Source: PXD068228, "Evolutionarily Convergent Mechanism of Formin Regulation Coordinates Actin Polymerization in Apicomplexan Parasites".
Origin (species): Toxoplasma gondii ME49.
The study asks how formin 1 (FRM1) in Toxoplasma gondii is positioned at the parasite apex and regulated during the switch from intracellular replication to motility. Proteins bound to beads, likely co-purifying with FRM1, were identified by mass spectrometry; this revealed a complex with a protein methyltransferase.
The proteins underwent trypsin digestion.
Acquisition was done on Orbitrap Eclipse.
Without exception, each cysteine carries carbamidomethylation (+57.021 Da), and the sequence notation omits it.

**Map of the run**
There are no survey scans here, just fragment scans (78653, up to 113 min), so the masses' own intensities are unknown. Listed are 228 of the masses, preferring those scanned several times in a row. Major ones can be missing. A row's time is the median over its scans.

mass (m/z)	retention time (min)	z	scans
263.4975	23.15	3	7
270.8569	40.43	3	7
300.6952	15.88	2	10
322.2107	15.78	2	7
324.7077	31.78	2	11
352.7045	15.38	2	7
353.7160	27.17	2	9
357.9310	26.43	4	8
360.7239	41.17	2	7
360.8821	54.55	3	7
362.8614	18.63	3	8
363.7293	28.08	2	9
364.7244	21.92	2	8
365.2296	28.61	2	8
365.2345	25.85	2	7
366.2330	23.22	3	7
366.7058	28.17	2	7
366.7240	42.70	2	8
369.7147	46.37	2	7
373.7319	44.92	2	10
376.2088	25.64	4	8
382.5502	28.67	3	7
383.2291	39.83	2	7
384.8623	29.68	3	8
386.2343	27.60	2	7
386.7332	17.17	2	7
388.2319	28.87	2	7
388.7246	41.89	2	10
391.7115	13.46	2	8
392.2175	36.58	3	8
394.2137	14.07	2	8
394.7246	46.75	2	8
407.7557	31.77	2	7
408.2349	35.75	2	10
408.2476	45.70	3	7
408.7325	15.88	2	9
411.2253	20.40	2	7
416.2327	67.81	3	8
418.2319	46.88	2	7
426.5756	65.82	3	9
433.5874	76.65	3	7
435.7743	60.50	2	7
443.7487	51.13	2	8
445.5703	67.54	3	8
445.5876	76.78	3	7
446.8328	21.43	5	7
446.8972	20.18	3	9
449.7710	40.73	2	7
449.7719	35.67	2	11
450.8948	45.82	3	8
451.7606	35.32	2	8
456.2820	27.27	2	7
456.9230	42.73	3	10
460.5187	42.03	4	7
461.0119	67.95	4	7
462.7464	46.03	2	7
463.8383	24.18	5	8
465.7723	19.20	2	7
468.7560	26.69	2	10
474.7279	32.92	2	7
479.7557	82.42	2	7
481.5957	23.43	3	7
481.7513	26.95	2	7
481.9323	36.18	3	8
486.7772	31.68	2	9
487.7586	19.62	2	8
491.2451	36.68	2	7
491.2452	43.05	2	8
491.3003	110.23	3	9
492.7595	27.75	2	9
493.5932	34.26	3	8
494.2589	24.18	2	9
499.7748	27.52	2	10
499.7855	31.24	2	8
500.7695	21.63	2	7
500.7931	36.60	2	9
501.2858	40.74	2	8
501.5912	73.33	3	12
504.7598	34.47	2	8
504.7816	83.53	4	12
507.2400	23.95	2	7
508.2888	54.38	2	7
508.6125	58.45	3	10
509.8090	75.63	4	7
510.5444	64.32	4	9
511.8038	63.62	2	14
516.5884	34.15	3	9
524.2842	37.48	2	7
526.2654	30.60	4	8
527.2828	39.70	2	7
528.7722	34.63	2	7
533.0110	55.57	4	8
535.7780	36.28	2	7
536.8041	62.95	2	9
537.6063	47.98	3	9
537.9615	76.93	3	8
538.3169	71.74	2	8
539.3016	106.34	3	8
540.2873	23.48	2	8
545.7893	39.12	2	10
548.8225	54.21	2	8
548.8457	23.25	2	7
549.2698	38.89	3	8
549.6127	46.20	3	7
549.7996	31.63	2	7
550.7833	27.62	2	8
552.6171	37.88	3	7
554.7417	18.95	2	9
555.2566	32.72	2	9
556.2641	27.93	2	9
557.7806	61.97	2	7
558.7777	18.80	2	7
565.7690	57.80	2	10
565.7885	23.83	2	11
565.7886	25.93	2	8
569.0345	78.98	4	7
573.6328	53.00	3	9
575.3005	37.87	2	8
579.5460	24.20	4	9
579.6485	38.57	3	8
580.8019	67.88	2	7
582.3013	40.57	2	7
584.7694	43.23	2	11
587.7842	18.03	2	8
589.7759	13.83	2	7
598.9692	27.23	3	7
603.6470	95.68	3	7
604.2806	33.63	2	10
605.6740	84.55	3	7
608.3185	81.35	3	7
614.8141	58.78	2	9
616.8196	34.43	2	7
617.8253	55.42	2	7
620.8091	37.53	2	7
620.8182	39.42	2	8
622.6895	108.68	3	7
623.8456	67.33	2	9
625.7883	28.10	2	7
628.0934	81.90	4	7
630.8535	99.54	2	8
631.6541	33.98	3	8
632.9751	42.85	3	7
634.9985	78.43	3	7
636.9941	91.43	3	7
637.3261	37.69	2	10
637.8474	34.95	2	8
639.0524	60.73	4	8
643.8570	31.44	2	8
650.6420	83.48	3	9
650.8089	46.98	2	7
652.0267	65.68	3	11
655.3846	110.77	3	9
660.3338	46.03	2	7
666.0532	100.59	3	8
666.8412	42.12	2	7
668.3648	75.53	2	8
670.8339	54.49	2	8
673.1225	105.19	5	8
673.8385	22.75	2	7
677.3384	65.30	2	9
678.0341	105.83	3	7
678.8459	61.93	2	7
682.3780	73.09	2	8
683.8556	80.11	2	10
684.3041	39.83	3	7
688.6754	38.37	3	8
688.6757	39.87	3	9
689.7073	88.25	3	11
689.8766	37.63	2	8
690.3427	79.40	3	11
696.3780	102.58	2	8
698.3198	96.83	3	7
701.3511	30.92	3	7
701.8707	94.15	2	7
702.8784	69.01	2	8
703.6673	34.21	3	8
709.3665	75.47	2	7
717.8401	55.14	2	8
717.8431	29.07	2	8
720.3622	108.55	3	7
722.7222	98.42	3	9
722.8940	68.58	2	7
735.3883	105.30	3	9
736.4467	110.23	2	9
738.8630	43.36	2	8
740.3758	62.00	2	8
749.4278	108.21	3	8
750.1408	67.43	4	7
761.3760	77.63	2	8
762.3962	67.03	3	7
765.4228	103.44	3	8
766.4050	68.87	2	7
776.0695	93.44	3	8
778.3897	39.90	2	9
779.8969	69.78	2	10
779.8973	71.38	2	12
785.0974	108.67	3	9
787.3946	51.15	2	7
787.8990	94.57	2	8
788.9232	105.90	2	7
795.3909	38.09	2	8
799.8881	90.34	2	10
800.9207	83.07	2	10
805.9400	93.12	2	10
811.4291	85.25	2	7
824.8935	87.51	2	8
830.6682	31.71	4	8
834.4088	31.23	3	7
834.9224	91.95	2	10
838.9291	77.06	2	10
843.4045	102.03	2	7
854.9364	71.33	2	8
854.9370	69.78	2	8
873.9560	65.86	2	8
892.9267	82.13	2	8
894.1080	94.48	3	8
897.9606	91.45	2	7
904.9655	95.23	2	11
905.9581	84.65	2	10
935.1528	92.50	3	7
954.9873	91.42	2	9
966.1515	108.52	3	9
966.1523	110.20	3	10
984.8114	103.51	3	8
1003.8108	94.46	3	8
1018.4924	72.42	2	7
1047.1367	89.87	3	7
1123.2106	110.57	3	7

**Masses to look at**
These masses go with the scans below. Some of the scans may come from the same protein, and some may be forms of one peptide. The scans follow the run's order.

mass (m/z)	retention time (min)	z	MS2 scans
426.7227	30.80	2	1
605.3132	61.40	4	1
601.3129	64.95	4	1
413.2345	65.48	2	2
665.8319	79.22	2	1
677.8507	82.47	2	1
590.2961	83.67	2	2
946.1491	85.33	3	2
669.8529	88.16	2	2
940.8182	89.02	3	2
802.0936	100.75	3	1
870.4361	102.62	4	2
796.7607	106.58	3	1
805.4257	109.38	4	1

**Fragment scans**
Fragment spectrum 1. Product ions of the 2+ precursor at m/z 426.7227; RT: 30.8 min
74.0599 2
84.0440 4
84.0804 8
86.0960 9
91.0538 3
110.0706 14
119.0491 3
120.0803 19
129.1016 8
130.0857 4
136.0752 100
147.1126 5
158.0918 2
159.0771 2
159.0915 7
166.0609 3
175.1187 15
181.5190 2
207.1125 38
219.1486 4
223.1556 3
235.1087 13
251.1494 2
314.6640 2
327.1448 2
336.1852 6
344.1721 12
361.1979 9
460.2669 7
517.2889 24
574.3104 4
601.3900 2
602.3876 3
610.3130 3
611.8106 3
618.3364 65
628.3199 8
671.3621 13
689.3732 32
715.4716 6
Candidate: YATGVWR, 99%
Source protein: Lipase (TGRH88_068630, A0A7J6K261)
Peak assignments: 74.0599 is immonium T, 136.0752 is immonium Y, 158.0918 is y1-NH3, 159.0771 is internal-TG, 159.0915 is immonium W, 175.1187 is y1, 207.1125 is a2, 235.1087 is b2, 336.1852 is y6-H2O(2+), 344.1721 is y2-NH3, 361.1979 is y2, 460.2669 is y3, 517.2889 is y4, 618.3364 is y5, 671.3621 is y6-H2O, 689.3732 is y6

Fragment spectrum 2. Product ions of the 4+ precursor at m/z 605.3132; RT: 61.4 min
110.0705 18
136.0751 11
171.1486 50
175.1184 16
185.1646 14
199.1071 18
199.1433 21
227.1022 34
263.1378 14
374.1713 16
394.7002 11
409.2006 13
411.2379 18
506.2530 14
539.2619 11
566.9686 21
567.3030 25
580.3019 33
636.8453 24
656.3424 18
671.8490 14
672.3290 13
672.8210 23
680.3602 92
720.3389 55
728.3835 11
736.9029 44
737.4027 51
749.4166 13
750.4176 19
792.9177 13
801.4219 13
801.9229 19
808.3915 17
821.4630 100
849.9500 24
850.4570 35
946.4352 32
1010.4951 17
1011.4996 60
Candidate: M(+15.99)AKPFEPELSLSNHPEALVHR, 90%
Source protein: Lipase (TGRH88_068630, A0A7J6K261)
Peak assignments: 110.0705 is immonium H, 175.1184 is y1, 199.1071 is internal-EP-CO, 227.1022 is internal-EP, 374.1713 is internal-PFE, 409.2006 is b7(2+), 411.2379 is y7(2+), 566.9686 is y15(3+), 567.3030 is y15(3+) iso1, 580.3019 is y10(2+), 636.8453 is y11(2+), 656.3424 is b6-CH4SO, 671.8490 is y12-NH3(2+), 680.3602 is y12(2+), 720.3389 is b6, 728.3835 is y13-NH3(2+), 736.9029 is y13(2+), 737.4027 is y13(2+) iso1, 792.9177 is y14-NH3(2+), 801.4219 is y14(2+), 801.9229 is y14(2+) iso1, 821.4630 is y7, 849.9500 is y15(2+), 850.4570 is y15(2+) iso1, 946.4352 is b8

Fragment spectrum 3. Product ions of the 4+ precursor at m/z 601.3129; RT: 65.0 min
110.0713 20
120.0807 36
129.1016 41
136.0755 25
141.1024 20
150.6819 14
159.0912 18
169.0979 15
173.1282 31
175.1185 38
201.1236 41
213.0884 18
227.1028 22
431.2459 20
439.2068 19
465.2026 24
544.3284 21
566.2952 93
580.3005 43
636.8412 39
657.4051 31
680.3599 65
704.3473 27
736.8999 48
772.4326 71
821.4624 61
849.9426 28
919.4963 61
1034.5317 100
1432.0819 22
Relative to scan 2, the neutral mass is about 16.00 Da lighter. Shared peaks include that scan's y1, y7, y10(2+), y11(2+), y12(2+), y13(2+) and y15(2+). Moved by the same mass: scan 2's b6 to 704.3473.
Candidate: MAKPFEPELSLSNHPEALVHR, 90%
Source protein: Lipase (TGRH88_068630, A0A7J6K261)
Peak assignments: 110.0713 is immonium H, 120.0807 is immonium F, 175.1185 is y1, 580.3005 is y10(2+), 636.8412 is y11(2+), 680.3599 is y12(2+), 704.3473 is b6, 736.8999 is y13(2+), 821.4624 is y7, 849.9426 is y15(2+)

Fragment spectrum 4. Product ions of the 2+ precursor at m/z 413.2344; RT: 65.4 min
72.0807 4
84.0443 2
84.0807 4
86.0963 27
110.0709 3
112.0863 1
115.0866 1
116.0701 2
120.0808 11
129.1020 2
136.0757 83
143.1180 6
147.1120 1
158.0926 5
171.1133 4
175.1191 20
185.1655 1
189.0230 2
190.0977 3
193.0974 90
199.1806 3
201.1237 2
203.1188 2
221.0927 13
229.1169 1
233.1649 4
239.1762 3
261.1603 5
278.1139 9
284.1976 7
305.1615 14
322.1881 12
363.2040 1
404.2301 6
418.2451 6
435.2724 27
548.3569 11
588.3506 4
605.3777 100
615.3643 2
Candidate: GYGLLFR, 99%
Source protein: Lipase (TGRH88_068630, A0A7J6K261)
Peak assignments: 86.0963 is immonium L/I, 112.0863 is immonium R-NH3, 120.0808 is immonium F, 136.0757 is immonium Y, 143.1180 is internal-GL-CO, 158.0926 is y1-NH3, 171.1133 is internal-GL, 175.1191 is y1, 193.0974 is a2, 221.0927 is b2, 233.1649 is internal-LF-CO, 261.1603 is internal-LF, 278.1139 is b3, 284.1976 is internal-GLL, 305.1615 is y2-NH3, 322.1881 is y2, 404.2301 is p-H2O(2+), 418.2451 is y3-NH3, 435.2724 is y3, 548.3569 is y4, 588.3506 is y5-NH3, 605.3777 is y5

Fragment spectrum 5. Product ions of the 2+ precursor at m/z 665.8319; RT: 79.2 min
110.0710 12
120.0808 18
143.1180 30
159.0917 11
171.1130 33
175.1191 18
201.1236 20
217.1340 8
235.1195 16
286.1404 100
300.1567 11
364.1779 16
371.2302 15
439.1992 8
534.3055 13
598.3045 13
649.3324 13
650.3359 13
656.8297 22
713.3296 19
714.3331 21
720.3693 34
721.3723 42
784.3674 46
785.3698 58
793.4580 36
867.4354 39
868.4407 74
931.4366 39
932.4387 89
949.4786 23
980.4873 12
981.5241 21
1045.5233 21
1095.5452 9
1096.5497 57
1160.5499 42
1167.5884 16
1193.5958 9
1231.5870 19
Candidate: VADLFADM(+15.99)YLR via the M+1 peak, 90%
Source protein: Rhoptry neck protein RON3 (RON3, S8EX30)
Peak assignments: 120.0808 is immonium F, 143.1180 is a2, 171.1130 is b2, 175.1191 is y1, 286.1404 is b3, 300.1567 is internal-ADL, 534.3055 is y4-CH4SO, 598.3045 is y4, 649.3324 is y5-CH4SO, 650.3359 is y5-CH4SO iso1, 713.3296 is y5, 714.3331 is y5 iso1, 720.3693 is y6-CH4SO, 721.3723 is y6-CH4SO iso1, 784.3674 is y6, 785.3698 is y6 iso1, 867.4354 is y7-CH4SO, 868.4407 is y7-CH4SO iso1, 931.4366 is y7, 932.4387 is y7 iso1, 1095.5452 is y9-CH4SO, 1096.5497 is y9-CH4SO iso1

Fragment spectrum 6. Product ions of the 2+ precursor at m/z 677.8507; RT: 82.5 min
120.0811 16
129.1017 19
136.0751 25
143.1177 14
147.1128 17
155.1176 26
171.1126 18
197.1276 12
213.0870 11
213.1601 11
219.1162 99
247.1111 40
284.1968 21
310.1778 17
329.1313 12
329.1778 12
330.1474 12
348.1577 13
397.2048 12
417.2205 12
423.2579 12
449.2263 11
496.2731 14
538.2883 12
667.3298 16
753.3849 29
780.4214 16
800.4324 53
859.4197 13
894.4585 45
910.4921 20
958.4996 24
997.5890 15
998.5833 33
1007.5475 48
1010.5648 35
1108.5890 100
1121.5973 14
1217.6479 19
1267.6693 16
Candidate: M(+15.99)VTLNLEDLYK, 99%
Source protein: Lipase (TGRH88_068630, A0A7J6K261)
Peak assignments: 129.1017 is y1-H2O, 136.0751 is immonium Y, 147.1128 is y1, 219.1162 is a2, 247.1111 is b2, 310.1778 is y2, 330.1474 is b3-H2O, 348.1577 is b3, 423.2579 is y3, 538.2883 is y4, 667.3298 is y5, 780.4214 is y6, 894.4585 is y7, 1007.5475 is y8, 1108.5890 is y9

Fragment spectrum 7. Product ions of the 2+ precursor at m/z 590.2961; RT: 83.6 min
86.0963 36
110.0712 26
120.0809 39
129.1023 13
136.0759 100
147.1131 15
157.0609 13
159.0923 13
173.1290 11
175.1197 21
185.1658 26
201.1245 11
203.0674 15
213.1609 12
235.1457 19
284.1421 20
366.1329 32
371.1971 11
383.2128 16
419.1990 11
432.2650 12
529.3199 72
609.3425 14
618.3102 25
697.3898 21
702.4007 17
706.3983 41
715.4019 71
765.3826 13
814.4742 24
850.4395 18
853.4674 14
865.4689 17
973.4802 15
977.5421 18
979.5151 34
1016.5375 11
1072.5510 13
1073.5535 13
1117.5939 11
Candidate: SDYVWPWVK, 99%
Source protein: Lipase (TGRH88_068630, A0A7J6K261)
Peak assignments: 129.1023 is y1-H2O, 136.0759 is immonium Y, 147.1131 is y1, 159.0923 is immonium W, 203.0674 is b2, 366.1329 is b3, 383.2128 is internal-VWP, 432.2650 is y3, 529.3199 is y4, 715.4019 is y5, 814.4742 is y6, 977.5421 is y7

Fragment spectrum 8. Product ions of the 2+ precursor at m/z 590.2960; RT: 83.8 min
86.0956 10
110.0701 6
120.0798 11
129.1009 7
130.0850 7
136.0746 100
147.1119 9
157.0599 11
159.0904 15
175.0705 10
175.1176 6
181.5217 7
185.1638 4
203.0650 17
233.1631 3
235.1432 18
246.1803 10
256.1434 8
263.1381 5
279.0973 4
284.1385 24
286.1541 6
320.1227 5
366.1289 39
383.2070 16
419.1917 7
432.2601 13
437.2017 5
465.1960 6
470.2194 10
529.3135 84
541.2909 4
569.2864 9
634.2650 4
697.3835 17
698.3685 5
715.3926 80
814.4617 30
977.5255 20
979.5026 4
Same precursor as scan 7 and at about the same time. Shared peaks include that scan's b2, b3, y1, y3, y4, y5, y6 and y7.
Candidate: SDYVWPWVK, 99%
Source protein: Lipase (TGRH88_068630, A0A7J6K261)
Peak assignments: 129.1009 is y1-H2O, 130.0850 is y1-NH3, 136.0746 is immonium Y, 147.1119 is y1, 159.0904 is immonium W, 175.0705 is a2, 203.0650 is b2, 235.1432 is internal-YV-CO, 246.1803 is y2, 256.1434 is internal-WP-CO, 263.1381 is internal-YV, 279.0973 is internal-DY, 284.1385 is internal-WP, 286.1541 is internal-VW, 366.1289 is b3, 383.2070 is internal-VWP, 432.2601 is y3, 437.2017 is a4, 465.1960 is b4, 470.2194 is internal-WPW, 529.3135 is y4, 569.2864 is internal-VWPW, 698.3685 is y5-NH3, 715.3926 is y5, 814.4617 is y6, 977.5255 is y7

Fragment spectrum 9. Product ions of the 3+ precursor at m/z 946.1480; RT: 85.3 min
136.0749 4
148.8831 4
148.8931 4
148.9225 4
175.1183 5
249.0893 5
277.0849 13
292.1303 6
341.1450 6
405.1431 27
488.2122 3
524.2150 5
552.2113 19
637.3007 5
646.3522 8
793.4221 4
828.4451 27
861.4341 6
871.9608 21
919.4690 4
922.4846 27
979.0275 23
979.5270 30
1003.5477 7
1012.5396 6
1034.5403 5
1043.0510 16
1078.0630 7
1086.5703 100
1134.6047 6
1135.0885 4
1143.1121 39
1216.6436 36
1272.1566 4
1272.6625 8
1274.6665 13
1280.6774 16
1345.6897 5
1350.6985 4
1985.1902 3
Candidate: M(+15.99)EQFISQLTSPQRPSSPLFPSSSLR, 99%
Source protein: Lipase (TGRH88_068630, A0A7J6K261)
Peak assignments: 175.1183 is y1, 249.0893 is a2, 277.0849 is b2, 341.1450 is b3-CH4SO, 405.1431 is b3, 488.2122 is b4-CH4SO, 524.2150 is a4, 552.2113 is b4, 646.3522 is y6, 793.4221 is y7, 828.4451 is y15(2+), 871.9608 is y16(2+), 922.4846 is y17(2+), 979.0275 is y18(2+), 979.5270 is y18(2+) iso1, 1003.5477 is y9, 1034.5403 is y19-NH3(2+), 1043.0510 is y19(2+), 1078.0630 is y20-NH3(2+), 1086.5703 is y20(2+), 1134.6047 is y21-NH3(2+), 1143.1121 is y21(2+), 1216.6436 is y22(2+), 1272.1566 is y23-NH3(2+), 1272.6625 is y23-NH3(2+) iso1, 1274.6665 is y12, 1280.6774 is y23(2+)

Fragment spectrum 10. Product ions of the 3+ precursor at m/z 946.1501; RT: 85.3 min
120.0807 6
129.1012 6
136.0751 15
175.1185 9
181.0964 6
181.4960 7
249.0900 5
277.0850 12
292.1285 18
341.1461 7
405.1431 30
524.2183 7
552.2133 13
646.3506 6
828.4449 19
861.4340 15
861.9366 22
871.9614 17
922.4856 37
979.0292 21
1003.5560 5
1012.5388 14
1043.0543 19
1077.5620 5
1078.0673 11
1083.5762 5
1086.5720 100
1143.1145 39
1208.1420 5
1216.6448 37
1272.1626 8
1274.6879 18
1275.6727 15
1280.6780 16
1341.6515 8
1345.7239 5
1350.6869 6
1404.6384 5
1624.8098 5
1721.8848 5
The same precursor as scan 9 and at about the same time. Recurring here: scan 9's y16(2+), y17(2+), y18(2+), y19(2+), y20(2+), y21(2+), y22(2+) and y23(2+).
Candidate: M(+15.99)EQFISQLTSPQRPSSPLFPSSSLR, 99%
Source protein: Lipase (TGRH88_068630, A0A7J6K261)
Peak assignments: 120.0807 is immonium F, 175.1185 is y1, 249.0900 is a2, 277.0850 is b2, 341.1461 is b3-CH4SO, 405.1431 is b3, 524.2183 is a4, 552.2133 is b4, 646.3506 is y6, 828.4449 is y15(2+), 871.9614 is y16(2+), 922.4856 is y17(2+), 979.0292 is y18(2+), 1003.5560 is y9, 1043.0543 is y19(2+), 1077.5620 is y20-H2O(2+), 1078.0673 is y20-NH3(2+), 1086.5720 is y20(2+), 1143.1145 is y21(2+), 1208.1420 is y22-NH3(2+), 1216.6448 is y22(2+), 1272.1626 is y23-NH3(2+), 1280.6780 is y23(2+)

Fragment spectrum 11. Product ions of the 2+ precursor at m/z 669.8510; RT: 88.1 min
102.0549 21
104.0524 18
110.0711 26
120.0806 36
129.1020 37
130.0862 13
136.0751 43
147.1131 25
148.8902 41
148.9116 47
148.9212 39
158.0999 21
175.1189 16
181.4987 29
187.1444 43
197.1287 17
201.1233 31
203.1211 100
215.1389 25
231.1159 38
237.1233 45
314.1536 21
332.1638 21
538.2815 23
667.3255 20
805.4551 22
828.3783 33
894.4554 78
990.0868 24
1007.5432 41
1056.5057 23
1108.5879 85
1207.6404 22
Relative to scan 6, the neutral mass is about 16.00 Da lighter. Recurring here: scan 6's y1, y4, y5, y7, y8 and y9. Moved by the same mass: scan 6's b2 to 231.1159, b3 to 332.1638.
Candidate: MVTLNLEDLYK, 99%
Source protein: Lipase (TGRH88_068630, A0A7J6K261)
Peak assignments: 102.0549 is immonium E, 104.0524 is immonium M, 129.1020 is y1-H2O, 130.0862 is y1-NH3, 136.0751 is immonium Y, 147.1131 is y1, 187.1444 is internal-TL-CO, 197.1287 is internal-TL-H2O, 201.1233 is internal-VT, 203.1211 is a2, 215.1389 is internal-TL, 231.1159 is b2, 314.1536 is b3-H2O, 332.1638 is b3, 538.2815 is y4, 667.3255 is y5, 894.4554 is y7, 1007.5432 is y8, 1108.5879 is y9, 1207.6404 is y10

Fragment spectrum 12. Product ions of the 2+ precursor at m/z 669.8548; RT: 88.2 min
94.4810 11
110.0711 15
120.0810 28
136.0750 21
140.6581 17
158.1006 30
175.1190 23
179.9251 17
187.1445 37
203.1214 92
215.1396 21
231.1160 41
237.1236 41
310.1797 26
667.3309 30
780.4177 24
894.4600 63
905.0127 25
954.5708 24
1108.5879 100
Same precursor as scan 11 and at about the same time. The peaks in common include scan 11's b2, y5, y7 and y9.
Candidate: MVTLNLEDLYK, 99%
Source protein: Lipase (TGRH88_068630, A0A7J6K261)
Peak assignments: 136.0750 is immonium Y, 187.1445 is internal-TL-CO, 203.1214 is a2, 215.1396 is internal-TL, 231.1160 is b2, 310.1797 is y2, 667.3309 is y5, 780.4177 is y6, 894.4600 is y7, 1108.5879 is y9

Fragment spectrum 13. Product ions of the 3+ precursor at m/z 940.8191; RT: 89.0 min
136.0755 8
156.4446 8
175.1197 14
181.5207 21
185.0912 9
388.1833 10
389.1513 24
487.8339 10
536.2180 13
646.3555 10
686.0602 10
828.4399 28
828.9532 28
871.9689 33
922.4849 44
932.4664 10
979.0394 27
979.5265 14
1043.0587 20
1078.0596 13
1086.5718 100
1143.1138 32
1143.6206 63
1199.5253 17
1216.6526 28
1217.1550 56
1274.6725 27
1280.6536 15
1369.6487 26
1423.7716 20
Compared with scan 9, the neutral mass is about 15.99 Da lighter. Recurring here: that scan's y15(2+), y16(2+), y17(2+), y18(2+), y19(2+), y20(2+), y21(2+) and y22(2+). Moved by the same mass: scan 9's b3 to 389.1513, b4 to 536.2180.
Candidate: MEQFISQLTSPQRPSSPLFPSSSLR, 90%
Source protein: Lipase (TGRH88_068630, A0A7J6K261)
Peak assignments: 175.1197 is y1, 185.0912 is internal-SP, 389.1513 is b3, 536.2180 is b4, 646.3555 is y6, 828.4399 is y15(2+), 871.9689 is y16(2+), 922.4849 is y17(2+), 979.0394 is y18(2+), 1043.0587 is y19(2+), 1078.0596 is y20-NH3(2+), 1086.5718 is y20(2+), 1143.1138 is y21(2+), 1143.6206 is y21(2+) iso1, 1216.6526 is y22(2+), 1217.1550 is y22(2+) iso1, 1274.6725 is y12

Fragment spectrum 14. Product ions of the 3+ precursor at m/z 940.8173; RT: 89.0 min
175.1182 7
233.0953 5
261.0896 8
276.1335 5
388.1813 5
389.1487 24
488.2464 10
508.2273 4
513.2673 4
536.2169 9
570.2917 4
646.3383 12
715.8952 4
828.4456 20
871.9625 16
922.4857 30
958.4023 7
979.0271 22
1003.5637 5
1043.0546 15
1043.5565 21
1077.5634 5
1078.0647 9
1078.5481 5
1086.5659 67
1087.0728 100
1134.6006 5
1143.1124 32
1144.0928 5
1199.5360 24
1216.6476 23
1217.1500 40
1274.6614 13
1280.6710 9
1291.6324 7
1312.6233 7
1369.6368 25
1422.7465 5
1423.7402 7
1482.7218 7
The same precursor as scan 13 and at about the same time. Recurring here: scan 13's y15(2+), y16(2+), y17(2+), y18(2+), y19(2+), y20(2+), y21(2+) and y22(2+).
Candidate: MEQFISQLTSPQRPSSPLFPSSSLR, 99%
Source protein: Lipase (TGRH88_068630, A0A7J6K261)
Peak assignments: 175.1182 is y1, 233.0953 is a2, 261.0896 is b2, 276.1335 is internal-QF, 389.1487 is b3, 536.2169 is b4, 715.8952 is y13(2+), 828.4456 is y15(2+), 871.9625 is y16(2+), 922.4857 is y17(2+), 979.0271 is y18(2+), 1003.5637 is y9, 1043.0546 is y19(2+), 1043.5565 is y19(2+) iso1, 1077.5634 is y20-H2O(2+), 1078.0647 is y20-NH3(2+), 1086.5659 is y20(2+), 1087.0728 is y20(2+) iso1, 1134.6006 is y21-NH3(2+), 1143.1124 is y21(2+), 1216.6476 is y22(2+), 1217.1500 is y22(2+) iso1, 1274.6614 is y12, 1280.6710 is y23(2+)
Probable second peptide in the scan: DGLNLGILSCTSYPSER [z=2] - 488.2464 is y4, 513.2673 is b5, 1199.5360 is y10, 1312.6233 is y11, 1369.6368 is y12, 1482.7218 is y13

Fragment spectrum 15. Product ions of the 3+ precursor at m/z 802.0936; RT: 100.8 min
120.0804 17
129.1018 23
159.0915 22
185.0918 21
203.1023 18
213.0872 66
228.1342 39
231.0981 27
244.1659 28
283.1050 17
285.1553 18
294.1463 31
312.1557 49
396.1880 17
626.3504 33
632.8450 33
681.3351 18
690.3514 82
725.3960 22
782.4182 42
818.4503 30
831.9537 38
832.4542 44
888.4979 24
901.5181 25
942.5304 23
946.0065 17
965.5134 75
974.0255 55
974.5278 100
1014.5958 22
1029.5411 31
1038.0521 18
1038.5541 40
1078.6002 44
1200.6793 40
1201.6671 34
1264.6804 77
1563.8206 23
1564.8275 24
Candidate: ETVQGNLVDAIWIFKPTTM(+15.99)PK, 99%
Source protein: Lipase (TGRH88_068630, A0A7J6K261)
Peak assignments: 120.0804 is immonium F, 129.1018 is y1-H2O, 159.0915 is immonium W, 203.1023 is a2, 213.0872 is b2-H2O, 228.1342 is internal-VQ, 231.0981 is b2, 244.1659 is y2, 285.1553 is internal-VQG, 312.1557 is b3-H2O, 626.3504 is y6-CH4SO, 632.8450 is y10(2+), 690.3514 is y6, 725.3960 is y19(3+), 782.4182 is y13(2+), 818.4503 is y7, 831.9537 is y14(2+), 832.4542 is y14(2+) iso1, 888.4979 is y15(2+), 901.5181 is y8-CH4SO, 965.5134 is y8, 974.0255 is y17(2+), 974.5278 is y17(2+) iso1, 1014.5958 is y9-CH4SO, 1029.5411 is y18-NH3(2+), 1038.0521 is y18(2+), 1038.5541 is y18(2+) iso1, 1078.6002 is y9, 1200.6793 is y10-CH4SO, 1264.6804 is y10, 1563.8206 is y13, 1564.8275 is y13 iso1

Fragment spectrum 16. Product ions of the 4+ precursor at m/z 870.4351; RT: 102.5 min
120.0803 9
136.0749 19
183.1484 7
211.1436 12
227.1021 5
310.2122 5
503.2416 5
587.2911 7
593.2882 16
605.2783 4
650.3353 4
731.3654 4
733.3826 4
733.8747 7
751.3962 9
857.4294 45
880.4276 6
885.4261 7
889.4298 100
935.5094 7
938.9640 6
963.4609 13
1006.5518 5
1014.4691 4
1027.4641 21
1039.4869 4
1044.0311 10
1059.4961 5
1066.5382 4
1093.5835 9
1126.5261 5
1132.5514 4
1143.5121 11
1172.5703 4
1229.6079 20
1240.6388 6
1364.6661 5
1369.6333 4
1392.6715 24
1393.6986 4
Candidate: YPHIGWASFLGYPLVPPEVQTVPSHTPEGM(+15.99)R, 90%
Source protein: Lipase (TGRH88_068630, A0A7J6K261)
Peak assignments: 120.0803 is immonium F, 136.0749 is immonium Y, 183.1484 is internal-PL-CO, 211.1436 is internal-PL, 227.1021 is internal-PE, 310.2122 is internal-PLV, 593.2882 is y16(3+), 857.4294 is y16-CH4SO(2+), 880.4276 is y16-H2O(2+), 889.4298 is y16(2+), 938.9640 is y17(2+), 963.4609 is y9-CH4SO, 1027.4641 is y9, 1044.0311 is y19(2+), 1059.4961 is b9, 1126.5261 is y10, 1229.6079 is b11, 1392.6715 is b12

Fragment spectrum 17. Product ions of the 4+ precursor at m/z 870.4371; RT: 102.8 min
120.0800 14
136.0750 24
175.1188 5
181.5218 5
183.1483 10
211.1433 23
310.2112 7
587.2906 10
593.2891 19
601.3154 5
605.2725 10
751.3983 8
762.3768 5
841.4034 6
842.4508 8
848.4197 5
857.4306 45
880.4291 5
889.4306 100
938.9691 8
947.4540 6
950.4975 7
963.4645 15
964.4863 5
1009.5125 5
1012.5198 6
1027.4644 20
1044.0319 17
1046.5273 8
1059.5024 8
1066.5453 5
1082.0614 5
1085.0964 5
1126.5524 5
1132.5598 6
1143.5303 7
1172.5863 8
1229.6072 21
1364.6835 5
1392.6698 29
Same precursor as scan 16 and at about the same time. Shared peaks include scan 16's b9, b11, b12, y9, y16(2+), y16(3+), y17(2+) and y19(2+).
Candidate: YPHIGWASFLGYPLVPPEVQTVPSHTPEGM(+15.99)R, 90%
Source protein: Lipase (TGRH88_068630, A0A7J6K261)
Peak assignments: 120.0800 is immonium F, 136.0750 is immonium Y, 175.1188 is y1, 183.1483 is internal-PL-CO, 211.1433 is internal-PL, 310.2112 is internal-PLV, 593.2891 is y16(3+), 605.2725 is y5, 857.4306 is y16-CH4SO(2+), 880.4291 is y16-H2O(2+), 889.4306 is y16(2+), 938.9691 is y17(2+), 963.4645 is y9-CH4SO, 1027.4644 is y9, 1044.0319 is y19(2+), 1059.5024 is b9, 1172.5863 is b10, 1229.6072 is b11, 1364.6835 is a12, 1392.6698 is b12

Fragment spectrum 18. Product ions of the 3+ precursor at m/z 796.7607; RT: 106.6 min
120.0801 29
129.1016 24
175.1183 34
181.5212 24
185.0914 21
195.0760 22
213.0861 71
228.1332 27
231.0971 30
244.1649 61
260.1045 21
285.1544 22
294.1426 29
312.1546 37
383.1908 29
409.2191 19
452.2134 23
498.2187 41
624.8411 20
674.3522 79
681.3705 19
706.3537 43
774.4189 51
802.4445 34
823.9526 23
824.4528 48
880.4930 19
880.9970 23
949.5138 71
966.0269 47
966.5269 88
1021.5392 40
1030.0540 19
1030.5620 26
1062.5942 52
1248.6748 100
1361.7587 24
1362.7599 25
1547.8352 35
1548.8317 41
Relative to scan 15, the neutral mass is about 16.00 Da lighter. Shared peaks include scan 15's b2 and y2. Moved by the same mass: that scan's y6 to 674.3522, y7 to 802.4445, y8 to 949.5138, y9 to 1062.5942, y10 to 1248.6748.
Candidate: ETVQGNLVDAIWIFKPTTMPK, 99%
Source protein: Lipase (TGRH88_068630, A0A7J6K261)
Peak assignments: 120.0801 is immonium F, 129.1016 is y1-H2O, 213.0861 is b2-H2O, 228.1332 is internal-VQ, 231.0971 is b2, 244.1649 is y2, 285.1544 is internal-VQG, 312.1546 is b3-H2O, 498.2187 is b5-NH3, 624.8411 is y10(2+), 674.3522 is y6, 774.4189 is y13(2+), 802.4445 is y7, 823.9526 is y14(2+), 880.4930 is y15(2+), 880.9970 is y15(2+) iso1, 949.5138 is y8, 966.0269 is y17(2+), 966.5269 is y17(2+) iso1, 1021.5392 is y18-NH3(2+), 1030.0540 is y18(2+), 1030.5620 is y18(2+) iso1, 1062.5942 is y9, 1248.6748 is y10, 1361.7587 is y11, 1362.7599 is y11 iso1, 1547.8352 is y13, 1548.8317 is y13 iso1

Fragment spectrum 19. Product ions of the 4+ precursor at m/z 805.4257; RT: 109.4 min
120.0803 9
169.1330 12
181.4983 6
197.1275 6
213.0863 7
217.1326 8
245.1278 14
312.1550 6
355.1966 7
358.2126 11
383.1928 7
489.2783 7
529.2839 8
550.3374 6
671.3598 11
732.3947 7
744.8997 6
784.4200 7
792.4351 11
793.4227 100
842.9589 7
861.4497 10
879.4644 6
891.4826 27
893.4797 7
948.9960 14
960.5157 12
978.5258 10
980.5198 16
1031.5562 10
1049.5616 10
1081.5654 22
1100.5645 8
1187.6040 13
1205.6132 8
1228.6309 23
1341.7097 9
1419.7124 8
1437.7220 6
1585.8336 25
Candidate: ETGLVIHEVASSVDPVPFLFTSTGFVADRK, 99%
Source protein: Lipase (TGRH88_068630, A0A7J6K261)
Peak assignments: 120.0803 is immonium F, 169.1330 is internal-PV-CO, 197.1275 is internal-PV, 213.0863 is b2-H2O, 217.1326 is internal-PF-CO, 245.1278 is internal-PF, 312.1550 is internal-VDP, 358.2126 is internal-PFL, 383.1928 is b4-H2O, 489.2783 is y4, 529.2839 is y14(3+), 671.3598 is y12(2+), 744.8997 is y13(2+), 784.4200 is y14-H2O(2+), 792.4351 is y7, 793.4227 is y14(2+), 842.9589 is y15(2+), 861.4497 is b8-H2O, 879.4644 is b8, 891.4826 is y16(2+), 893.4797 is y8, 948.9960 is y17(2+), 960.5157 is b9-H2O, 978.5258 is b9, 980.5198 is y9, 1031.5562 is b10-H2O, 1049.5616 is b10, 1081.5654 is y10, 1205.6132 is b12-H2O, 1228.6309 is y11, 1341.7097 is y12, 1419.7124 is b14-H2O, 1437.7220 is b14, 1585.8336 is y14

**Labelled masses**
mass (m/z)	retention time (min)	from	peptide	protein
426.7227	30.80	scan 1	YATGVWR	Lipase (A0A7J6K261)
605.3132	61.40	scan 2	M(+15.99)AKPFEPELSLSNHPEALVHR	Lipase (A0A7J6K261)
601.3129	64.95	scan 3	MAKPFEPELSLSNHPEALVHR	Lipase (A0A7J6K261)
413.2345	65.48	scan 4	GYGLLFR	Lipase (A0A7J6K261)
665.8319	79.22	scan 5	VADLFADM(+15.99)YLR via the M+1 peak	RON3
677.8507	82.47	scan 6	M(+15.99)VTLNLEDLYK	Lipase (A0A7J6K261)
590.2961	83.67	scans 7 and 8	SDYVWPWVK	Lipase (A0A7J6K261)
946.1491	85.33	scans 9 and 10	M(+15.99)EQFISQLTSPQRPSSPLFPSSSLR	Lipase (A0A7J6K261)
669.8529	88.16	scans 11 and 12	MVTLNLEDLYK	Lipase (A0A7J6K261)
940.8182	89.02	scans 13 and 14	MEQFISQLTSPQRPSSPLFPSSSLR	Lipase (A0A7J6K261)
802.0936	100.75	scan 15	ETVQGNLVDAIWIFKPTTM(+15.99)PK	Lipase (A0A7J6K261)
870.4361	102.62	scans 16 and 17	YPHIGWASFLGYPLVPPEVQTVPSHTPEGM(+15.99)R	Lipase (A0A7J6K261)
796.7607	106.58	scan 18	ETVQGNLVDAIWIFKPTTMPK	Lipase (A0A7J6K261)
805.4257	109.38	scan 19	ETGLVIHEVASSVDPVPFLFTSTGFVADRK	Lipase (A0A7J6K261)

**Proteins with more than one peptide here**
- Scans 1, 2, 3, 4, 6, 7, 8, 9, 10, 11, 12, 13, 14, 15, 16, 17, 18 and 19: 9 peptides of Lipase (TGRH88_068630, A0A7J6K261). These scans cover residues 846-854, 883-889, 1048-1068, 1075-1102, 1109-1133, 1208-1248 and 1311-1341 of its 1409 residues.